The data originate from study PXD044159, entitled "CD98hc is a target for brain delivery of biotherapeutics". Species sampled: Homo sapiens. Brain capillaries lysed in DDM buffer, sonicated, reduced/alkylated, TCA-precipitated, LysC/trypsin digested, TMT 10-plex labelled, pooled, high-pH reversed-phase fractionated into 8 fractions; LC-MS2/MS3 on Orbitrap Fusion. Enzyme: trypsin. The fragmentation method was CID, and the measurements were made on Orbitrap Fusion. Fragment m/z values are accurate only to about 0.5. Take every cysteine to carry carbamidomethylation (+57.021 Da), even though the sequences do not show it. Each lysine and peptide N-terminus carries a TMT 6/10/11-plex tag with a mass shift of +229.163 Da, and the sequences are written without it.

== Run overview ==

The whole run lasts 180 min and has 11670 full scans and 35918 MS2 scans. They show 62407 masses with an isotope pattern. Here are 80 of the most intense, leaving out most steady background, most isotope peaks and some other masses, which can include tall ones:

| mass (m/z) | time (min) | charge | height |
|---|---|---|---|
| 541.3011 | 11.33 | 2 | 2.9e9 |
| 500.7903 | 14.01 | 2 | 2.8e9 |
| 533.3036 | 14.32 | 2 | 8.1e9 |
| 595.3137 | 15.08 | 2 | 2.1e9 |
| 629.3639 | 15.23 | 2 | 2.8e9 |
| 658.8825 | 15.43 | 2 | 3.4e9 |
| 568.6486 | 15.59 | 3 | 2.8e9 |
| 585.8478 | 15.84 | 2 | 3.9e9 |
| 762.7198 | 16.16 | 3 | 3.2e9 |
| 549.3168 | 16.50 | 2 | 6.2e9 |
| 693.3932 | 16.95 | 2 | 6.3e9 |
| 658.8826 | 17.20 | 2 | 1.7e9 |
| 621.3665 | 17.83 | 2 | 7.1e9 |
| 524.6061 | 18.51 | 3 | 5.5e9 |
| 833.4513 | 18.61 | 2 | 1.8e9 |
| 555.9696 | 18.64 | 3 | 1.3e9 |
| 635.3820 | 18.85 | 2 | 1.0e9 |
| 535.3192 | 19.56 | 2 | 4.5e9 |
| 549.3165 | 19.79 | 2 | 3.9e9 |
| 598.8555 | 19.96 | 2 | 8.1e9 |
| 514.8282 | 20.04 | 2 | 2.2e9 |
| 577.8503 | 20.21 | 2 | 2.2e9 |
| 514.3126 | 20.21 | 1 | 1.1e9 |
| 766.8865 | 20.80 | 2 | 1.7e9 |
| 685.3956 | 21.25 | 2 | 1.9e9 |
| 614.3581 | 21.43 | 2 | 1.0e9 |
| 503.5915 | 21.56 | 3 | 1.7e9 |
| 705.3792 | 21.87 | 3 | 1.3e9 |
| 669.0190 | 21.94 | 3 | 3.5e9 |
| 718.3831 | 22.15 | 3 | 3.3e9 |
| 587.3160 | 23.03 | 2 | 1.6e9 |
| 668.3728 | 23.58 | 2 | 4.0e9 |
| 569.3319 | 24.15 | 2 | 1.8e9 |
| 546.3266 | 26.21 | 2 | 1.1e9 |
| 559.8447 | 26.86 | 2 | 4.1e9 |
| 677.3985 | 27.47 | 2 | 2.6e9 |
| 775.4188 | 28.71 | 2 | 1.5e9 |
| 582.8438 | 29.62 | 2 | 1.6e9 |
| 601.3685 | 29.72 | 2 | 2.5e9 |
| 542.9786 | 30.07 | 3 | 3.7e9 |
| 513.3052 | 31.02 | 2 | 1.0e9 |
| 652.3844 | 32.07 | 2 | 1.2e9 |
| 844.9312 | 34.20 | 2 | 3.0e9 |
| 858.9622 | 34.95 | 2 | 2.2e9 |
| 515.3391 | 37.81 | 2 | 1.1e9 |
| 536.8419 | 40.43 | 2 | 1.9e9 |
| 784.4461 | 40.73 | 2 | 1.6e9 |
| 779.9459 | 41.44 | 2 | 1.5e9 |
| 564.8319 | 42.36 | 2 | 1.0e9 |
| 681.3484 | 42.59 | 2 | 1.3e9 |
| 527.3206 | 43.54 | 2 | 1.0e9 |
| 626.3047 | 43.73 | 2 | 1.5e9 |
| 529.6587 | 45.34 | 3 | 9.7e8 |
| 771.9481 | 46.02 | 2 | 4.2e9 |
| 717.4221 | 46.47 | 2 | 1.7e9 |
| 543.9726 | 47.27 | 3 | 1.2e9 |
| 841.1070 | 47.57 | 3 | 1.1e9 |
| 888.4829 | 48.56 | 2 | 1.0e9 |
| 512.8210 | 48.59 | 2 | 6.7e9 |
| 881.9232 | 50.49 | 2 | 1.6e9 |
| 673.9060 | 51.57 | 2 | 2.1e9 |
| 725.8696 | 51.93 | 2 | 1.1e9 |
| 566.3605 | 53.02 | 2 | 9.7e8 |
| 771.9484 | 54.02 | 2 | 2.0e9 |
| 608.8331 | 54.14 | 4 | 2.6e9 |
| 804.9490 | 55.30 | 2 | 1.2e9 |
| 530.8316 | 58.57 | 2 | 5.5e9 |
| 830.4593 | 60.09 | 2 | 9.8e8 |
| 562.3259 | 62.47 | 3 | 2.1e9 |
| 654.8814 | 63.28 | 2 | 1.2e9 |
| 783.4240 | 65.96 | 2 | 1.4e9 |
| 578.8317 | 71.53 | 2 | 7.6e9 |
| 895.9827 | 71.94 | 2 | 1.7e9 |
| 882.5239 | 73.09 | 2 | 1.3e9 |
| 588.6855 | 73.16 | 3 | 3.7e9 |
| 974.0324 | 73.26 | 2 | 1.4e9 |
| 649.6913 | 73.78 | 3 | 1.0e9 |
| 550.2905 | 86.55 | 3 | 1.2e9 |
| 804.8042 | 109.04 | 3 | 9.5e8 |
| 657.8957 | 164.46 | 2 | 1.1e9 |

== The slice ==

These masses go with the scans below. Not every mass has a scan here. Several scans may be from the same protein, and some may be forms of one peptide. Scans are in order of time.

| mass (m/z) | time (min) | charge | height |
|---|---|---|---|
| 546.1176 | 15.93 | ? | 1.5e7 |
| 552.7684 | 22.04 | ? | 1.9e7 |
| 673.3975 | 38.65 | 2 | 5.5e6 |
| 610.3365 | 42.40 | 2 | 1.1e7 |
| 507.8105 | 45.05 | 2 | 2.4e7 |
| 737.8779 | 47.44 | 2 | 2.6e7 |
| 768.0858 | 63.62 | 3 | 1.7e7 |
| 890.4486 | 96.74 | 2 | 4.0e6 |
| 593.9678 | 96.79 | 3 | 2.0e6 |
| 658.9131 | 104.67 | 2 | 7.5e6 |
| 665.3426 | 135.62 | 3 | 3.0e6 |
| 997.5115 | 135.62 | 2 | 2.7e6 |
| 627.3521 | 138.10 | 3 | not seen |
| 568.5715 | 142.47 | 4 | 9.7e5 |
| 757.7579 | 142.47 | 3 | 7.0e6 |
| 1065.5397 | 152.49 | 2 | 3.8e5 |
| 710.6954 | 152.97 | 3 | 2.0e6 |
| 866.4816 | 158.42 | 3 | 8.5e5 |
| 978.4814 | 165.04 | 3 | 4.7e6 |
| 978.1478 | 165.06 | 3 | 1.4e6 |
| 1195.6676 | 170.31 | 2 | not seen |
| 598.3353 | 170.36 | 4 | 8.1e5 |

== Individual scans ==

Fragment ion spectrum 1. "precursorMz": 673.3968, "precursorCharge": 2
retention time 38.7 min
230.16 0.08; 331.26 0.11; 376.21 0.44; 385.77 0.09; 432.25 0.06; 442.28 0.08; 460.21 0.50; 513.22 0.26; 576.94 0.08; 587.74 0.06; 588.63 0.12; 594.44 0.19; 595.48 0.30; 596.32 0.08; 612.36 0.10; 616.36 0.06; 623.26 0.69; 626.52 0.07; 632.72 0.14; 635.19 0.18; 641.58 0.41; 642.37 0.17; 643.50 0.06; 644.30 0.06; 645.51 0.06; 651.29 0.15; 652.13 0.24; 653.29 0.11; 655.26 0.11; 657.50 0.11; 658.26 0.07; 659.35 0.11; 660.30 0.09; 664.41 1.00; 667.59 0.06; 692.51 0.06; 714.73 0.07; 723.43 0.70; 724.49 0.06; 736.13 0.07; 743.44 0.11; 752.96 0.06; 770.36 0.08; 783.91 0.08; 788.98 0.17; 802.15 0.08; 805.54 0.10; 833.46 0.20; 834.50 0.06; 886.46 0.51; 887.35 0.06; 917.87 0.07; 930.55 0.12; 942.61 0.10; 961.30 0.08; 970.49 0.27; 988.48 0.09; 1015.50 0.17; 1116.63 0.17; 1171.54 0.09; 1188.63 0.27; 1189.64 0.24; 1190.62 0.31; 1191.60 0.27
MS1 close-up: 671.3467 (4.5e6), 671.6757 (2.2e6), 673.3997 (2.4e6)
Putative peptide: TEYPLHK
Probability: 99%
Peaks accounted for:
y1+ 376.21
y2+ 513.22
y3+ 626.52
y4+ 723.43
y5+ 886.46
y6+ 1015.50
b1+ 331.26
b2+ 460.21
b3+ 623.26
b5+ 833.46
b6+ 970.49
b2-H2O+ 442.28
a2+ 432.25
p-H2O++ 664.41
y4+ M+1 724.49
b5+ M+1 834.50
y5+ M+1 887.35

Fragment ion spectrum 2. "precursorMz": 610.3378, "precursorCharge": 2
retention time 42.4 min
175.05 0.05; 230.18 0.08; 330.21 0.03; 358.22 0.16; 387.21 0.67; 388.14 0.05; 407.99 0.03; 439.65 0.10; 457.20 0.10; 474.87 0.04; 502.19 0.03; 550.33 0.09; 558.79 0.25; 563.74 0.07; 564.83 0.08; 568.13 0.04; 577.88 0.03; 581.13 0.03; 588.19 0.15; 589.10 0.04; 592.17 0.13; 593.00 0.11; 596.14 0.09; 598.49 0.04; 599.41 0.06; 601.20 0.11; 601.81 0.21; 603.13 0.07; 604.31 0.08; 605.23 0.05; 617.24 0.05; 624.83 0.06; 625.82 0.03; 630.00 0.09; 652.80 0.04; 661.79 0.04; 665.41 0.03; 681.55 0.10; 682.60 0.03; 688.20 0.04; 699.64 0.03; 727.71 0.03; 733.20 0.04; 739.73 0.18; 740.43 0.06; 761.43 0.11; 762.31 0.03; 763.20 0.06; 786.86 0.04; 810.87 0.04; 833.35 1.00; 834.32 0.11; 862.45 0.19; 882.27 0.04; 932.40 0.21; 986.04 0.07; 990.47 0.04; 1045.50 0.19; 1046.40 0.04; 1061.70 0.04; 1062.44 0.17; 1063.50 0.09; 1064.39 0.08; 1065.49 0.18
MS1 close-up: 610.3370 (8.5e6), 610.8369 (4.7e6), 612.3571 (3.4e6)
Putative peptide: QVCTDVIR
Probability: 99%
Peaks accounted for:
y1+ 175.05
y3+ 387.21
y4+ 502.19
y7+ 862.45
b1+ 358.22
b2+ 457.20
b3+ 617.24
b5+ 833.35
b6+ 932.40
b7+ 1045.50
b3-H2O+ 599.41
a1+ 330.21
p-H2O++ 601.20
y3+ M+1 388.14
b5+ M+1 834.32
b7+ M+1 1046.40

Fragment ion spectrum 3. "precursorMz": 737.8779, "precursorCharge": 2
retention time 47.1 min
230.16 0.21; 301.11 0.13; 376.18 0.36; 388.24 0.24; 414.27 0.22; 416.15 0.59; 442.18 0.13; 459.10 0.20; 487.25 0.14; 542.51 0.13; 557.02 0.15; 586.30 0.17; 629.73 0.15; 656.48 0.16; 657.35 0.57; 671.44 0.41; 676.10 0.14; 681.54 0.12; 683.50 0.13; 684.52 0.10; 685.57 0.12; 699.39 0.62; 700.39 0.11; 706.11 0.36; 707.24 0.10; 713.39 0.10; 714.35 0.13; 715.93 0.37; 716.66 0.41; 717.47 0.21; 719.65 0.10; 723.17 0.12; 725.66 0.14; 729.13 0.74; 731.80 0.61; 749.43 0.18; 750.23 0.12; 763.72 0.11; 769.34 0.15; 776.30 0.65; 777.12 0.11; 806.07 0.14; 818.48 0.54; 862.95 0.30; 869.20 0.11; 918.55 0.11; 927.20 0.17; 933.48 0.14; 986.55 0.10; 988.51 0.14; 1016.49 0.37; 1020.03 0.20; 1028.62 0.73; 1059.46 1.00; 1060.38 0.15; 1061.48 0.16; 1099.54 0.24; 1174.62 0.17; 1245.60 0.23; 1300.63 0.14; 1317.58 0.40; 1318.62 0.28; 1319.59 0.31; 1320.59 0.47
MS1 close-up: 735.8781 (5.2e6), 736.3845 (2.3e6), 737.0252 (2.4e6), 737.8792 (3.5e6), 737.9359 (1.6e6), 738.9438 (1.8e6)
Putative peptide: GEP[+15.9949]GIP[+15.9949]GFP[+15.9949]GNR
Probability: 70%
Runners-up: another sequence or form (30%)
Peaks accounted for:
y4+ 459.10
y7+ 776.30
y10+ 1059.46
b2+ 416.15
b4+ 586.30
b5+ 699.39
b8+ 1016.49
b11+ 1300.63
y4-NH3+ 442.18
a2+ 388.24
a8+ 988.51
p-H2O++ 729.13
b5+ M+1 700.39
y7+ M+1 777.12
y10+ M+1 1060.38

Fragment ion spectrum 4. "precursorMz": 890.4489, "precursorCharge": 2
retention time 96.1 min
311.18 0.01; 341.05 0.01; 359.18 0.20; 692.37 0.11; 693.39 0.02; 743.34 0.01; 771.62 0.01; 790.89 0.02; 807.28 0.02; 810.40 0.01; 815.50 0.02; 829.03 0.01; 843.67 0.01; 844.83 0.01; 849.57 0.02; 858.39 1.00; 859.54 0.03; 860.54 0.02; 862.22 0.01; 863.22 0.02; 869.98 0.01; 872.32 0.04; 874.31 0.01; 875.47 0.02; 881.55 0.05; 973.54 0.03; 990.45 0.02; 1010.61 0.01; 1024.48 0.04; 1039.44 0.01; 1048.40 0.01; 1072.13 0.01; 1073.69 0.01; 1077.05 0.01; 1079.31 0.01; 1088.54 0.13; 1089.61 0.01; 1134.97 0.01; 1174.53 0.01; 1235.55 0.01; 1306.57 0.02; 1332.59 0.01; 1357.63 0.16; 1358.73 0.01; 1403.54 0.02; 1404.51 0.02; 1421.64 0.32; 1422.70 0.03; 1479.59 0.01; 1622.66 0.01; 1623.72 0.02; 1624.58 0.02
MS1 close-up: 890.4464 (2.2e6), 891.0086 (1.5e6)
Putative peptide: AM[+15.9949]GNLQIDFADPSR
Probability: 99%
Peaks accounted for:
y3+ 359.18
y6+ 692.37
b7+ 973.54
b8+ 1088.54
b10+ 1306.57
b11+ 1421.64
b11-NH3+ 1404.51
p-H2O++ 881.55
y6+ M+1 693.39
b8+ M+1 1089.61
b11+ M+1 1422.70

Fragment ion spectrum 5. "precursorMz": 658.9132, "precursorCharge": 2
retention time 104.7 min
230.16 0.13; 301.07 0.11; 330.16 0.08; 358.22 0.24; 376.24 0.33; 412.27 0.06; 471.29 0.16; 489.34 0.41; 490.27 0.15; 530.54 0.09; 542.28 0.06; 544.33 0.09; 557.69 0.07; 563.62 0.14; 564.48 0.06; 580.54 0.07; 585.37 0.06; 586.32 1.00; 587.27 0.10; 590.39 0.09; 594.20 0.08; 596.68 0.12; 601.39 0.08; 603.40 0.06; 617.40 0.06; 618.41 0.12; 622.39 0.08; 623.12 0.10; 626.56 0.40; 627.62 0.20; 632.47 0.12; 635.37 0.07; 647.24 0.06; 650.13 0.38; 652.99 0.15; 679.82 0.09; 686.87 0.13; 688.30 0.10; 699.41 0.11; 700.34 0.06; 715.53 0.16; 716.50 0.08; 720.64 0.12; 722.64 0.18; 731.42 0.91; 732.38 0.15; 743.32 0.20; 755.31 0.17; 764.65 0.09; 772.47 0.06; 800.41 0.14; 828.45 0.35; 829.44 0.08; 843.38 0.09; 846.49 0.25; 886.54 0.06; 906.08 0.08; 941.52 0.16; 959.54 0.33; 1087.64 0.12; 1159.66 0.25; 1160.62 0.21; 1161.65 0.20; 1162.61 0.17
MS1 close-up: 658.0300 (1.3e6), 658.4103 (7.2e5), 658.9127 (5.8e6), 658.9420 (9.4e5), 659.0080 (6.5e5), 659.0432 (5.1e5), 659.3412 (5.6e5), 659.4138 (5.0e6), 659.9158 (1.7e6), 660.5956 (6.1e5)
Putative peptide: QLDLELK
Probability: 90%
Runners-up: QLDIELK (5%)
Peaks accounted for, taking the likeliest candidate:
y1+ 376.24
y2+ 489.34
y3+ 618.41
y4+ 731.42
y5+ 846.49
y6+ 959.54
b1+ 358.22
b2+ 471.29
b3+ 586.32
b4+ 699.41
b5+ 828.45
b6+ 941.52
y3-NH3+ 601.39
a1+ 330.16
a5+ 800.41
p-H2O++ 650.13
y2+ M+1 490.27
b3+ M+1 587.27
b4+ M+1 700.34
y4+ M+1 732.38

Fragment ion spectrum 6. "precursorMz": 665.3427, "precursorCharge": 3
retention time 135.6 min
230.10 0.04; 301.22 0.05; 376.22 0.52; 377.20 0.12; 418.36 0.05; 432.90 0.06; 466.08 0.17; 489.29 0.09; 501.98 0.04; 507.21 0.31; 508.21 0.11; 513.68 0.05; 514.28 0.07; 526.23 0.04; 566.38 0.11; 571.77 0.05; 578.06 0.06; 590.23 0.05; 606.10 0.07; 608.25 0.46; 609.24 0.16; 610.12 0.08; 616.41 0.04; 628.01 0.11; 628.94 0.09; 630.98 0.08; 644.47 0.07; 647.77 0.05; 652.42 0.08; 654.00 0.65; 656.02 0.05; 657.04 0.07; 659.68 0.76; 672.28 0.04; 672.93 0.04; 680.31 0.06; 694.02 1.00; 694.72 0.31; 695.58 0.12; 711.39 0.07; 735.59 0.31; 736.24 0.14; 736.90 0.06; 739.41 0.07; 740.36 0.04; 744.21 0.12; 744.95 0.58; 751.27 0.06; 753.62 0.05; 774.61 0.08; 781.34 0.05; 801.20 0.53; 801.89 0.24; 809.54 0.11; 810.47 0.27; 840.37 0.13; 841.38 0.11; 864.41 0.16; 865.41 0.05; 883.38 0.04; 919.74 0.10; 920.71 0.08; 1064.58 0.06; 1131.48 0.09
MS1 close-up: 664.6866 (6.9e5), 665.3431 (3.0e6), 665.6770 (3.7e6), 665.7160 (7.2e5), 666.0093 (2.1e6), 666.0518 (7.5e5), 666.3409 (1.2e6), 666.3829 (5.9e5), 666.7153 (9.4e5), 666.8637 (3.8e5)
Putative peptide: APLAEEWDNMTMK
Probability: 99%
Peaks accounted for:
y1+ 376.22
y2+ 507.21
y3+ 608.25
y4+ 739.41
b1+ 301.22
b5+ 711.39
b6+ 840.37
b7++ 513.68
b9++ 628.01
b10++ 694.02
b11++ 744.21
y2-H2O+ 489.29
y3-H2O+ 590.23
b11-H2O++ 735.59
p-H2O+++ 659.68
y1+ M+1 377.20
y2+ M+1 508.21
y3+ M+1 609.24
y4+ M+1 740.36

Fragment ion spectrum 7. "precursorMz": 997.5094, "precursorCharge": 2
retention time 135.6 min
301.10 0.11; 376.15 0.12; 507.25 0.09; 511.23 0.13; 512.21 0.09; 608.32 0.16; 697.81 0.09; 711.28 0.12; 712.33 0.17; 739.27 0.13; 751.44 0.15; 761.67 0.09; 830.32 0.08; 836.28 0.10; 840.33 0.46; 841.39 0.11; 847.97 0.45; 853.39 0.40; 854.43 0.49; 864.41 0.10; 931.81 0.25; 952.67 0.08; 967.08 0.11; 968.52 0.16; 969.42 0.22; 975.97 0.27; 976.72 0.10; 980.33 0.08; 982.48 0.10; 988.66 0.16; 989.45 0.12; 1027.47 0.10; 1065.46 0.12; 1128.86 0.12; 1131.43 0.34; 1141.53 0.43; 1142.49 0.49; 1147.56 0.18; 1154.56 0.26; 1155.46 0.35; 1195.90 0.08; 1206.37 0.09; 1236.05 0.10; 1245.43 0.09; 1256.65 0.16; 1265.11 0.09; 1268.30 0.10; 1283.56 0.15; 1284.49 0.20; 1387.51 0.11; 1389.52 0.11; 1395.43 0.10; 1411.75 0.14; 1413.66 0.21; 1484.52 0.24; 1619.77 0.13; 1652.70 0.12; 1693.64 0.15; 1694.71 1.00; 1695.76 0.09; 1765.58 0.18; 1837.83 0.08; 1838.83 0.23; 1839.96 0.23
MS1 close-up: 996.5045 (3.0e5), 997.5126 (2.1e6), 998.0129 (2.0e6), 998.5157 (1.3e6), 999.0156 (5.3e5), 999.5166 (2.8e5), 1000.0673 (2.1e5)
The same neutral mass as scan 6, at another charge and at about the same time. The peaks in common include scan 6's b1+, b5+, b6+, y1+, y2+, y3+ and y4+.
Putative peptide: APLAEEWDNMTMK
Probability: 99%
Peaks accounted for:
y1+ 376.15
y2+ 507.25
y3+ 608.32
y4+ 739.27
y5+ 853.39
y6+ 968.52
y7+ 1154.56
y8+ 1283.56
y12+ 1693.64
b1+ 301.10
b3+ 511.23
b5+ 711.28
b6+ 840.33
b8+ 1141.53
y9-H2O++ 697.81
p-H2O++ 988.66
b6+ M+1 841.39

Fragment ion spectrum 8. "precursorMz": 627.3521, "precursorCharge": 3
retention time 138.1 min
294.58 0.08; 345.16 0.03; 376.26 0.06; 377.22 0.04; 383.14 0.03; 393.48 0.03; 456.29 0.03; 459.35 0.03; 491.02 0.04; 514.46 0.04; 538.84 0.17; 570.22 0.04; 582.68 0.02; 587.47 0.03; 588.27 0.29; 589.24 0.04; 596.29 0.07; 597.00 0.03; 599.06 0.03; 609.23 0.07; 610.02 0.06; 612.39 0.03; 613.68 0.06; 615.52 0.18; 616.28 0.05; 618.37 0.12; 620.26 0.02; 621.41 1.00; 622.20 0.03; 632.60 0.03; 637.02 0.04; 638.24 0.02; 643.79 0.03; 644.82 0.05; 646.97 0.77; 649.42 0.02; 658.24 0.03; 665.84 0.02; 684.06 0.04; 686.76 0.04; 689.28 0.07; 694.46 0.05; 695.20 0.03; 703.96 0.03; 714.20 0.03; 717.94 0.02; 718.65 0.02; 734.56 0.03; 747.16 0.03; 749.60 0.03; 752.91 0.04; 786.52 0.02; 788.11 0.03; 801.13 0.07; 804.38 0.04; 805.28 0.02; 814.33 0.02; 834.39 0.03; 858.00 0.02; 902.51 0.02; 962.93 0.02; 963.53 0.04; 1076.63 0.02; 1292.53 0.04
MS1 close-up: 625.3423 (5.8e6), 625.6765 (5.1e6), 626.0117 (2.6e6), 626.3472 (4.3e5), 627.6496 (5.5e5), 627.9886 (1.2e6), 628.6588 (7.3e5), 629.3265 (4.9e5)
Putative peptide: LLSSGFEIDTPDK
Probability: 99%
Peaks accounted for:
y1+ 376.26
y3+ 588.27
y3++ 294.58
y4+ 689.28
y5+ 804.38
y6++ 459.35
b2+ 456.29
b6+ 834.39
b7+ 963.53
b8+ 1076.63
b8++ 538.84
b10+ 1292.53
b10++ 646.97
b4-H2O+ 612.39
p-H2O+++ 621.41
y3+ M+1 589.24
y5+ M+1 805.28

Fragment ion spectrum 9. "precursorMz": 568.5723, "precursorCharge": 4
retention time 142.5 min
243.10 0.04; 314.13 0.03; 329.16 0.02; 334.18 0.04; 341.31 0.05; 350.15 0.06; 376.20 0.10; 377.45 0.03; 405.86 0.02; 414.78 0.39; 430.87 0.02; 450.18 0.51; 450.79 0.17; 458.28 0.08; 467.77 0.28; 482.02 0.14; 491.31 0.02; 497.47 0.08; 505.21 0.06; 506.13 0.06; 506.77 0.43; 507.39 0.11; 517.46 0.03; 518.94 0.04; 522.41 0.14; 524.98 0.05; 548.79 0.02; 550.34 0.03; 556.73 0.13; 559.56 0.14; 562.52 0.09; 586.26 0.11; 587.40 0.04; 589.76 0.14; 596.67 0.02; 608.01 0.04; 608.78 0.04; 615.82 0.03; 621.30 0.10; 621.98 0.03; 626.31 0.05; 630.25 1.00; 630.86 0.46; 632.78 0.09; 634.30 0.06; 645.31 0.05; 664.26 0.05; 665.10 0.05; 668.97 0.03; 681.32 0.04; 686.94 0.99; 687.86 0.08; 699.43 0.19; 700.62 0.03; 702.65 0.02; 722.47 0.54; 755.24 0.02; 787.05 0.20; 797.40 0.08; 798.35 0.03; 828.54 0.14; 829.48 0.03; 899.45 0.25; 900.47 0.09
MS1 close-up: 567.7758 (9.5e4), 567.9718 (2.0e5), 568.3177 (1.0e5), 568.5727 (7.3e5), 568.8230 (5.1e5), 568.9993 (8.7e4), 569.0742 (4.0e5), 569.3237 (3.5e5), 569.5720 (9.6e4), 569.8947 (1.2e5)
Putative peptide: VLGSLEALEPVHYEEK
Probability: 99%
Peaks accounted for:
y1+ 376.20
y2+ 505.21
y3+ 634.30
y4+ 797.40
y5++ 467.77
y8++ 630.25
y9++ 686.94
y9+++ 458.28
y10++ 722.47
y10+++ 482.02
y11++ 787.05
b1+ 329.16
b4+ 586.26
b5+ 699.43
b6+ 828.54
b7+ 899.45
b7++ 450.18
b8++ 506.77
y8-H2O++ 621.30
b6++ or y8-H2O+++ 414.78
b4+ M+1 587.40
b5+ M+1 700.62
y4+ M+1 798.35
b6+ M+1 829.48
b7+ M+1 900.47

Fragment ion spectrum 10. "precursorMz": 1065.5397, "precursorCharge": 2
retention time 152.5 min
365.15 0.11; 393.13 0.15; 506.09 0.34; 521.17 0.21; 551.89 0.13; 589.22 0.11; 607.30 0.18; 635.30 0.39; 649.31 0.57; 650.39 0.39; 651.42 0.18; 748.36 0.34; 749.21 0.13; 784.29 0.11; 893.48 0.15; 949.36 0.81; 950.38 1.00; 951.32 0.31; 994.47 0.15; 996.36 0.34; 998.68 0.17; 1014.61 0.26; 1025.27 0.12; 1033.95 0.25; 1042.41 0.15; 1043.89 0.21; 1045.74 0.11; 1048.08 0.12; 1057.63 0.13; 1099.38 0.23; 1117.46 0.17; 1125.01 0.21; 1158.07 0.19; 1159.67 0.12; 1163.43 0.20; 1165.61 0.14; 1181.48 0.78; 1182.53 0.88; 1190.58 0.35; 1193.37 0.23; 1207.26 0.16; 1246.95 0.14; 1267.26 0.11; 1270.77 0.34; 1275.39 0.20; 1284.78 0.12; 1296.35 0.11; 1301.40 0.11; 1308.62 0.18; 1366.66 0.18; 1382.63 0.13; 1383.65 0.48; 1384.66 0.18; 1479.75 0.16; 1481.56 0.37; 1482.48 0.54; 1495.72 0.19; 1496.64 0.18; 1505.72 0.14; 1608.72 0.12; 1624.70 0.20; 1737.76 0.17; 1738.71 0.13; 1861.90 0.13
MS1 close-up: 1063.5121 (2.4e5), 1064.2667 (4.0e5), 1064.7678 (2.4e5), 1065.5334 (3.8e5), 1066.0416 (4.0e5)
Putative peptide: YLEICSADGQDTLFLR
Probability: 90%
Peaks accounted for:
y5+ 649.31
y8+ 949.36
y12+ 1382.63
y13+ 1495.72
y14+ 1624.70
y15+ 1737.76
b1+ 393.13
b2+ 506.09
b3+ 635.30
b4+ 748.36
b8+ 1181.48
b10+ 1366.66
b11+ 1481.56
y10-H2O+ 1117.46
b8-H2O+ 1163.43
a1+ 365.15
a3+ 607.30
b4+ M+1 749.21
y13+ M+1 1496.64
y15+ M+1 1738.71

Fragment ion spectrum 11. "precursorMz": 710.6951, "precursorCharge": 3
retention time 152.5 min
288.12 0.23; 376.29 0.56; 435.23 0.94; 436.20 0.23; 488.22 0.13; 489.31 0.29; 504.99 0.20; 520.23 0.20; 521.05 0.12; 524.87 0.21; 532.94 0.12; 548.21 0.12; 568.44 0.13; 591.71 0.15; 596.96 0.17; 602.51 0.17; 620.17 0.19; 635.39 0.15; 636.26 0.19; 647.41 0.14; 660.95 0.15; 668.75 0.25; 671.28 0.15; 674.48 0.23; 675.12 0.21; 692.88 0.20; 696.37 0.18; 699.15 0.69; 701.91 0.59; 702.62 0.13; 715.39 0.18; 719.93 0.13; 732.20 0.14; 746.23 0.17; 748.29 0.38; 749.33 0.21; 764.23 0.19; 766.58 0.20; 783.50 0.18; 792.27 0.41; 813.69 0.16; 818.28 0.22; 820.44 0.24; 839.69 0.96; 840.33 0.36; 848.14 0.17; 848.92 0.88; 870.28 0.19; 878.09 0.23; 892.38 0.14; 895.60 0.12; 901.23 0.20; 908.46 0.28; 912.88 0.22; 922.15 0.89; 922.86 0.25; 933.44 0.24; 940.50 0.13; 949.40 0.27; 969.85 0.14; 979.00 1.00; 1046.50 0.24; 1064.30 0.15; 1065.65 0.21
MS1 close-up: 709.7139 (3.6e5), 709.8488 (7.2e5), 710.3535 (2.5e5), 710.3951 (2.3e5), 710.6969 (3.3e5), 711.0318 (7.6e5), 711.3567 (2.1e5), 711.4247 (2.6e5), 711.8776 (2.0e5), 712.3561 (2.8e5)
Putative peptide: YLEICSADGQDTLFLR
Probability: 99%
Peaks accounted for:
y2+ 288.12
y3+ 435.23
y4+ 548.21
y6+ 764.23
y7+ 892.38
y8+ 949.40
y9++ 532.94
y10++ 568.44
b5+ 908.46
b8++ 591.71
b12++ 792.27
b14++ 922.15
b2-H2O+ 488.22
y13++ or b4+ 748.29
y3+ M+1 436.20

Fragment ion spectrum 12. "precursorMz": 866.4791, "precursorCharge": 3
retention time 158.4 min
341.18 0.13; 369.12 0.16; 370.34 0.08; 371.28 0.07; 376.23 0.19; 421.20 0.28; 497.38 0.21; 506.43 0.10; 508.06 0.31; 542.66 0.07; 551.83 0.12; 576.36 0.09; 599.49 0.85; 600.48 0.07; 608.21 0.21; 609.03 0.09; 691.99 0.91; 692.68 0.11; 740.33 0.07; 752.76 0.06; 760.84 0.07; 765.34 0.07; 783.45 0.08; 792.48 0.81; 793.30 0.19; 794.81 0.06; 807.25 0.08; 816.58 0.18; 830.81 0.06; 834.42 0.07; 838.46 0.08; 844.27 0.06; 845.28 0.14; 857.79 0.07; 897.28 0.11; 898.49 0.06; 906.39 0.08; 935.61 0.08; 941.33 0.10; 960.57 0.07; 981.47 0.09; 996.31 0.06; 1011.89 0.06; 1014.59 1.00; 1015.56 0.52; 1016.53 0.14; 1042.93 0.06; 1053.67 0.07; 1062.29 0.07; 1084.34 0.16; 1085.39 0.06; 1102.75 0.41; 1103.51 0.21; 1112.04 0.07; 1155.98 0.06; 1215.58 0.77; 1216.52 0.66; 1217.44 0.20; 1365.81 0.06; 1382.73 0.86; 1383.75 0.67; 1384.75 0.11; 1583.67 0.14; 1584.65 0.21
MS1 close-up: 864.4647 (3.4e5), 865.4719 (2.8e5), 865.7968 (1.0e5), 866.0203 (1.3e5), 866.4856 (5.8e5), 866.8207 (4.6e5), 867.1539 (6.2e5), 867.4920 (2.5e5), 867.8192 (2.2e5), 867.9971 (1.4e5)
Putative peptide: APENVTCTIPDGVPIDITVK
Probability: 90%
Peaks accounted for:
y1+ 376.23
y3+ 576.36
y7+ 1014.59
y7++ 508.06
y11+ 1382.73
y11++ 691.99
b5+ 740.33
b6++ 421.20
b8++ 551.83
b9+ 1215.58
b13+ 1583.67
b13++ 792.48
b15++ 897.28
b18++ 1062.29
b19++ 1112.04
y11-NH3+ 1365.81
b13-H2O++ 783.45
b19-H2O++ 1102.75
y7+ M+1 1015.56
b9+ M+1 1216.52
y11+ M+1 1383.75

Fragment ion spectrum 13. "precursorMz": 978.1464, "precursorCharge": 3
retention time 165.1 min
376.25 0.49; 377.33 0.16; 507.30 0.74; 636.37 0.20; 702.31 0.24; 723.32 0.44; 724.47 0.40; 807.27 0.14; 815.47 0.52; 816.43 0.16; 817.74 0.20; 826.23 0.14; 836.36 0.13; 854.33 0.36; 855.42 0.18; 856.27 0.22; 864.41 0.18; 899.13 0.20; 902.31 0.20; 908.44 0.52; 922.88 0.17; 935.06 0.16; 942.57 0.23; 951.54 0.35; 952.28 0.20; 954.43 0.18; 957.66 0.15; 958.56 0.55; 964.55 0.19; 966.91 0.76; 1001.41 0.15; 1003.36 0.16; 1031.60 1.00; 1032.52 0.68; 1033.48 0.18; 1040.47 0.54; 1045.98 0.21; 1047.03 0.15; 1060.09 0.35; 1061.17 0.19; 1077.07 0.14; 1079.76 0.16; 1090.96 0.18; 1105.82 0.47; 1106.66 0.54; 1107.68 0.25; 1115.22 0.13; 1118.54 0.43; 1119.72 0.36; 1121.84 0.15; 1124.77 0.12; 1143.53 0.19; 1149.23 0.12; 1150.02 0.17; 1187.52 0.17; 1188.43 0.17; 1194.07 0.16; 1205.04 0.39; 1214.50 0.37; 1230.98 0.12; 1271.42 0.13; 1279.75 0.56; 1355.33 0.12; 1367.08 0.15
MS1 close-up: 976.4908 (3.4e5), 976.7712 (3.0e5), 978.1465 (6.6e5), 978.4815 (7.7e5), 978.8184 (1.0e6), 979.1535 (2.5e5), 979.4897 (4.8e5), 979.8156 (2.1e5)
Putative peptide: ASSQVLSESPSQDSLDAFMSEMK
Probability: 99%
Peaks accounted for:
y1+ 376.25
y2+ 507.30
y3+ 636.37
y4+ 723.32
y5+ 854.33
y6+ 1001.41
y8+ 1187.52
y15++ 951.54
b5+ 702.31
b6+ 815.47
b8+ 1031.60
b9+ 1118.54
b17++ 966.91
b18++ 1040.47
b19++ 1105.82
b20++ 1149.23
y5-H2O+ 836.36
y15-H2O++ 942.57
b15-H2O++ 864.41
b17-H2O++ 957.66
y1+ M+1 377.33
b6+ M+1 816.43
y5+ M+1 855.42
b8+ M+1 1032.52
b9+ M+1 1119.72

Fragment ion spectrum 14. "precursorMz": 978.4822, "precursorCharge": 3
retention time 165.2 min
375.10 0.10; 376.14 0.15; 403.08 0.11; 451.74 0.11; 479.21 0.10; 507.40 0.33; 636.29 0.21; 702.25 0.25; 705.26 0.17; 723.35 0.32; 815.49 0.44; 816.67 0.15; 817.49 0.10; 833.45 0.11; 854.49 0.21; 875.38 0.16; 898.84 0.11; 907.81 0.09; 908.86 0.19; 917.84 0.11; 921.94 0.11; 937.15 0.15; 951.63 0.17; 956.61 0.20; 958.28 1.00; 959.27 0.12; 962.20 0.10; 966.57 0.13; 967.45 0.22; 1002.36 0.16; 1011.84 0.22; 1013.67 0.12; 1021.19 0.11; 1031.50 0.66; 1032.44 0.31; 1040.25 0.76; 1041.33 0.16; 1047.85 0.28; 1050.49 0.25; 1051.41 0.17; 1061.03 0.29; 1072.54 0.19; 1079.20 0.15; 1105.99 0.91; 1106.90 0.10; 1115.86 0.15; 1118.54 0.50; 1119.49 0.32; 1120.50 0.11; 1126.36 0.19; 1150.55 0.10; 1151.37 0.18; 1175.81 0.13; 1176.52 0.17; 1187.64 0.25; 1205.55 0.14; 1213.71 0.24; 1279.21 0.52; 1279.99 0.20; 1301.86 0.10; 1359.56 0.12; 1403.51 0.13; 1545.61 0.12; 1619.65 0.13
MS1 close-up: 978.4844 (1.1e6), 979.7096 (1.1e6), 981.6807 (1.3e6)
Putative peptide: ASSQVLSESPSQDSLDAFMSEMK as its M+1 isotope
Probability: 90%
Peaks accounted for:
y1+ 376.14
y2+ 507.40
y3+ 636.29
y4+ 723.35
y5+ 854.49
y7+ 1072.54
y14++ 907.81
y15++ 951.63
y18++ 1115.86
b5+ 702.25
b6+ 815.49
b8+ 1031.50
b9+ 1118.54
b13+ 1545.61
b17++ 966.57
b18++ 1040.25
b19++ 1105.99
b21++ 1213.71
b22++ 1279.21
y17-H2O++ 1050.49
b16-H2O++ 921.94
y8+ or a10+ 1187.64
b6+ M+1 816.67
b8+ M+1 1032.44
b9+ M+1 1119.49

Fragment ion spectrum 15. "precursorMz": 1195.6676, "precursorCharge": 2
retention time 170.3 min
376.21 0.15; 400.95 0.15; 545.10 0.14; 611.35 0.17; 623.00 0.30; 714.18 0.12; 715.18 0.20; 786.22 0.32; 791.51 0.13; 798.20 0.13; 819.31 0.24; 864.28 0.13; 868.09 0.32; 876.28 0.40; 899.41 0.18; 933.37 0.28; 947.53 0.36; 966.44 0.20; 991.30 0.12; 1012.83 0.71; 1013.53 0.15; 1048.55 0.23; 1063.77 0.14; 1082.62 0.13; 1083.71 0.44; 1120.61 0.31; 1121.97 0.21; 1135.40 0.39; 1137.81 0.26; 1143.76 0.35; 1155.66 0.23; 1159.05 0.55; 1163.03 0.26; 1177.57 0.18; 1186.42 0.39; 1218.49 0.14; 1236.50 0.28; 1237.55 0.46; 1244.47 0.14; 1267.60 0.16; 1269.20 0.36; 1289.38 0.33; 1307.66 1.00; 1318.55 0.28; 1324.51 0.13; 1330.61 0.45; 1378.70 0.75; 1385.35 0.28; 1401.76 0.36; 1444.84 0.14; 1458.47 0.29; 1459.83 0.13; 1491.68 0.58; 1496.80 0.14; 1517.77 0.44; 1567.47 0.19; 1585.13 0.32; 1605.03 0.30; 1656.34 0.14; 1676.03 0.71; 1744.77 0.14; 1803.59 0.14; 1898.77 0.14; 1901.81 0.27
Putative peptide: DELQALLAATSTAGSQDIK
Probability: 99%
Peaks accounted for:
y1+ 376.21
y5+ 819.31
y6+ 876.28
y7+ 947.53
y8+ 1048.55
y9+ 1135.40
y10+ 1236.50
y11+ 1307.66
y12+ 1378.70
y13+ 1491.68
y14+ 1605.03
y15+ 1676.03
b4+ 715.18
b5+ 786.22
b6+ 899.41
b7+ 1012.83
b8+ 1083.71
b17+ 1901.81
b13-H2O+ 1496.80
p-H2O++ 1186.42

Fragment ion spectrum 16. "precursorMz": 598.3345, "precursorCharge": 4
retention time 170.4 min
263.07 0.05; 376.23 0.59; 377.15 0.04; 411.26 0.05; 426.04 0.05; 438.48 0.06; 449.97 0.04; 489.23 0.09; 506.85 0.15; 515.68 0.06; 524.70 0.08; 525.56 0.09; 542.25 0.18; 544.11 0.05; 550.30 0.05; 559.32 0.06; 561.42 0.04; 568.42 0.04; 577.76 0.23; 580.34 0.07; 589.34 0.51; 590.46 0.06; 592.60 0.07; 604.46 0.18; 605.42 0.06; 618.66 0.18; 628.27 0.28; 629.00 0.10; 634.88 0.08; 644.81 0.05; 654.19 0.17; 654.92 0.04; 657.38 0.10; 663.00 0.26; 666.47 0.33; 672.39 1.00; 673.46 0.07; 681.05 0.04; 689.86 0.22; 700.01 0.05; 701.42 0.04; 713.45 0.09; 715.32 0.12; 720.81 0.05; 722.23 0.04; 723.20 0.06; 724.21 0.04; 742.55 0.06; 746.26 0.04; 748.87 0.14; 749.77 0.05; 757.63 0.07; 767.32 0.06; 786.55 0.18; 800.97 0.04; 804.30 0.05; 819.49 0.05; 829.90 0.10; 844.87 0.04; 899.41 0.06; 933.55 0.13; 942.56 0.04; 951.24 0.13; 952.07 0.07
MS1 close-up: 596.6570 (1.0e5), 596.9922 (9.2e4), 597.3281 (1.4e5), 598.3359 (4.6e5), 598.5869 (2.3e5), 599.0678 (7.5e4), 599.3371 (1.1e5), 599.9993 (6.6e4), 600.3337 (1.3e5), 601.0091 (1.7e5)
Same neutral mass as scan 15, at another charge and at about the same time. Recurring here: scan 15's b4+, b6+, y1+ and y5+.
Putative peptide: DELQALLAATSTAGSQDIK
Probability: 99%
Peaks accounted for:
y1+ 376.23
y2+ 489.23
y3+ 604.46
y5+ 819.49
y9++ 568.42
y10++ 618.66
y11++ 654.19
y12++ 689.86
b4+ 715.32
b6+ 899.41
b9++ 577.76
b10++ 628.27
b11-H2O++ 663.00
b12-H2O++ 713.45
b13-H2O++ 748.87
b14++ or b5+ 786.55
y1+ M+1 377.15
y3+ M+1 605.42

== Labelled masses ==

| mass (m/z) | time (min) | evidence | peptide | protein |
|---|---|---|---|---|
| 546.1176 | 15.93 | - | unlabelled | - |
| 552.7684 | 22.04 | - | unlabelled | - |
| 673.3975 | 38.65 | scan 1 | TEYPLHK | ANKFY1 |
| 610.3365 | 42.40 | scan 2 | QVCTDVIR | COL21A1 |
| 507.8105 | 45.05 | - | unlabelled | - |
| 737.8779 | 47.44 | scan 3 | GEP[+15.9949]GIP[+15.9949]GFP[+15.9949]GNR (uncertain) | COL21A1, if the peptide is right |
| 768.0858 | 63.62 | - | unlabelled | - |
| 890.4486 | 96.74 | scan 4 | AM[+15.9949]GNLQIDFADPSR | GNAI2 |
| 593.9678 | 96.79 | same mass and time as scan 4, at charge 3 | AM[+15.9949]GNLQIDFADPSR | GNAI2 |
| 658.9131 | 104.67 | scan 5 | QLDLELK | ANKFY1 (or a close relative) |
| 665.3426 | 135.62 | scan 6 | APLAEEWDNMTMK | MAOB |
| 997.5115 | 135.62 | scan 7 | APLAEEWDNMTMK | MAOB |
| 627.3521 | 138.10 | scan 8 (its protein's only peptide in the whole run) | LLSSGFEIDTPDK | ANKRD44 (rests on one peptide) |
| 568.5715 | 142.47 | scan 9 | VLGSLEALEPVHYEEK | MAOB |
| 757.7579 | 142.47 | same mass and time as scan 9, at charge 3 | VLGSLEALEPVHYEEK | MAOB |
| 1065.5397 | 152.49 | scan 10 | YLEICSADGQDTLFLR | SNTA1 |
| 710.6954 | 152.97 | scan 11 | YLEICSADGQDTLFLR | SNTA1 |
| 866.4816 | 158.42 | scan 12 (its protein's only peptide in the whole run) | APENVTCTIPDGVPIDITVK | GTF3C3 (rests on one peptide) |
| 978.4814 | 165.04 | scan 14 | ASSQVLSESPSQDSLDAFMSEMK as its M+1 isotope | SLC4A1AP |
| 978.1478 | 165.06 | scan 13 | ASSQVLSESPSQDSLDAFMSEMK | SLC4A1AP |
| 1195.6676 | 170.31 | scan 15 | DELQALLAATSTAGSQDIK | SNTA1 |
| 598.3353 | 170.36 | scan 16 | DELQALLAATSTAGSQDIK | SNTA1 |

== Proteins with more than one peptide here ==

- Scans 1 and 5: 2 peptides of Rabankyrin-5 (ANKFY1, Q9P2R3). These scans cover residues 218-224 and 391-397 of its 1169 residues. 1 of the peptides could also come from a close relative.
- Scans 6, 7 and 9: 2 peptides of Amine oxidase [flavin-containing] B (MAOB, P27338). These scans cover residues 137-149 and 371-386 of its 520 residues.
- Scans 10, 11, 15 and 16: 2 peptides of Alpha-1-syntrophin (SNTA1, Q13424). These scans cover residues 235-250 and 277-295 of its 505 residues.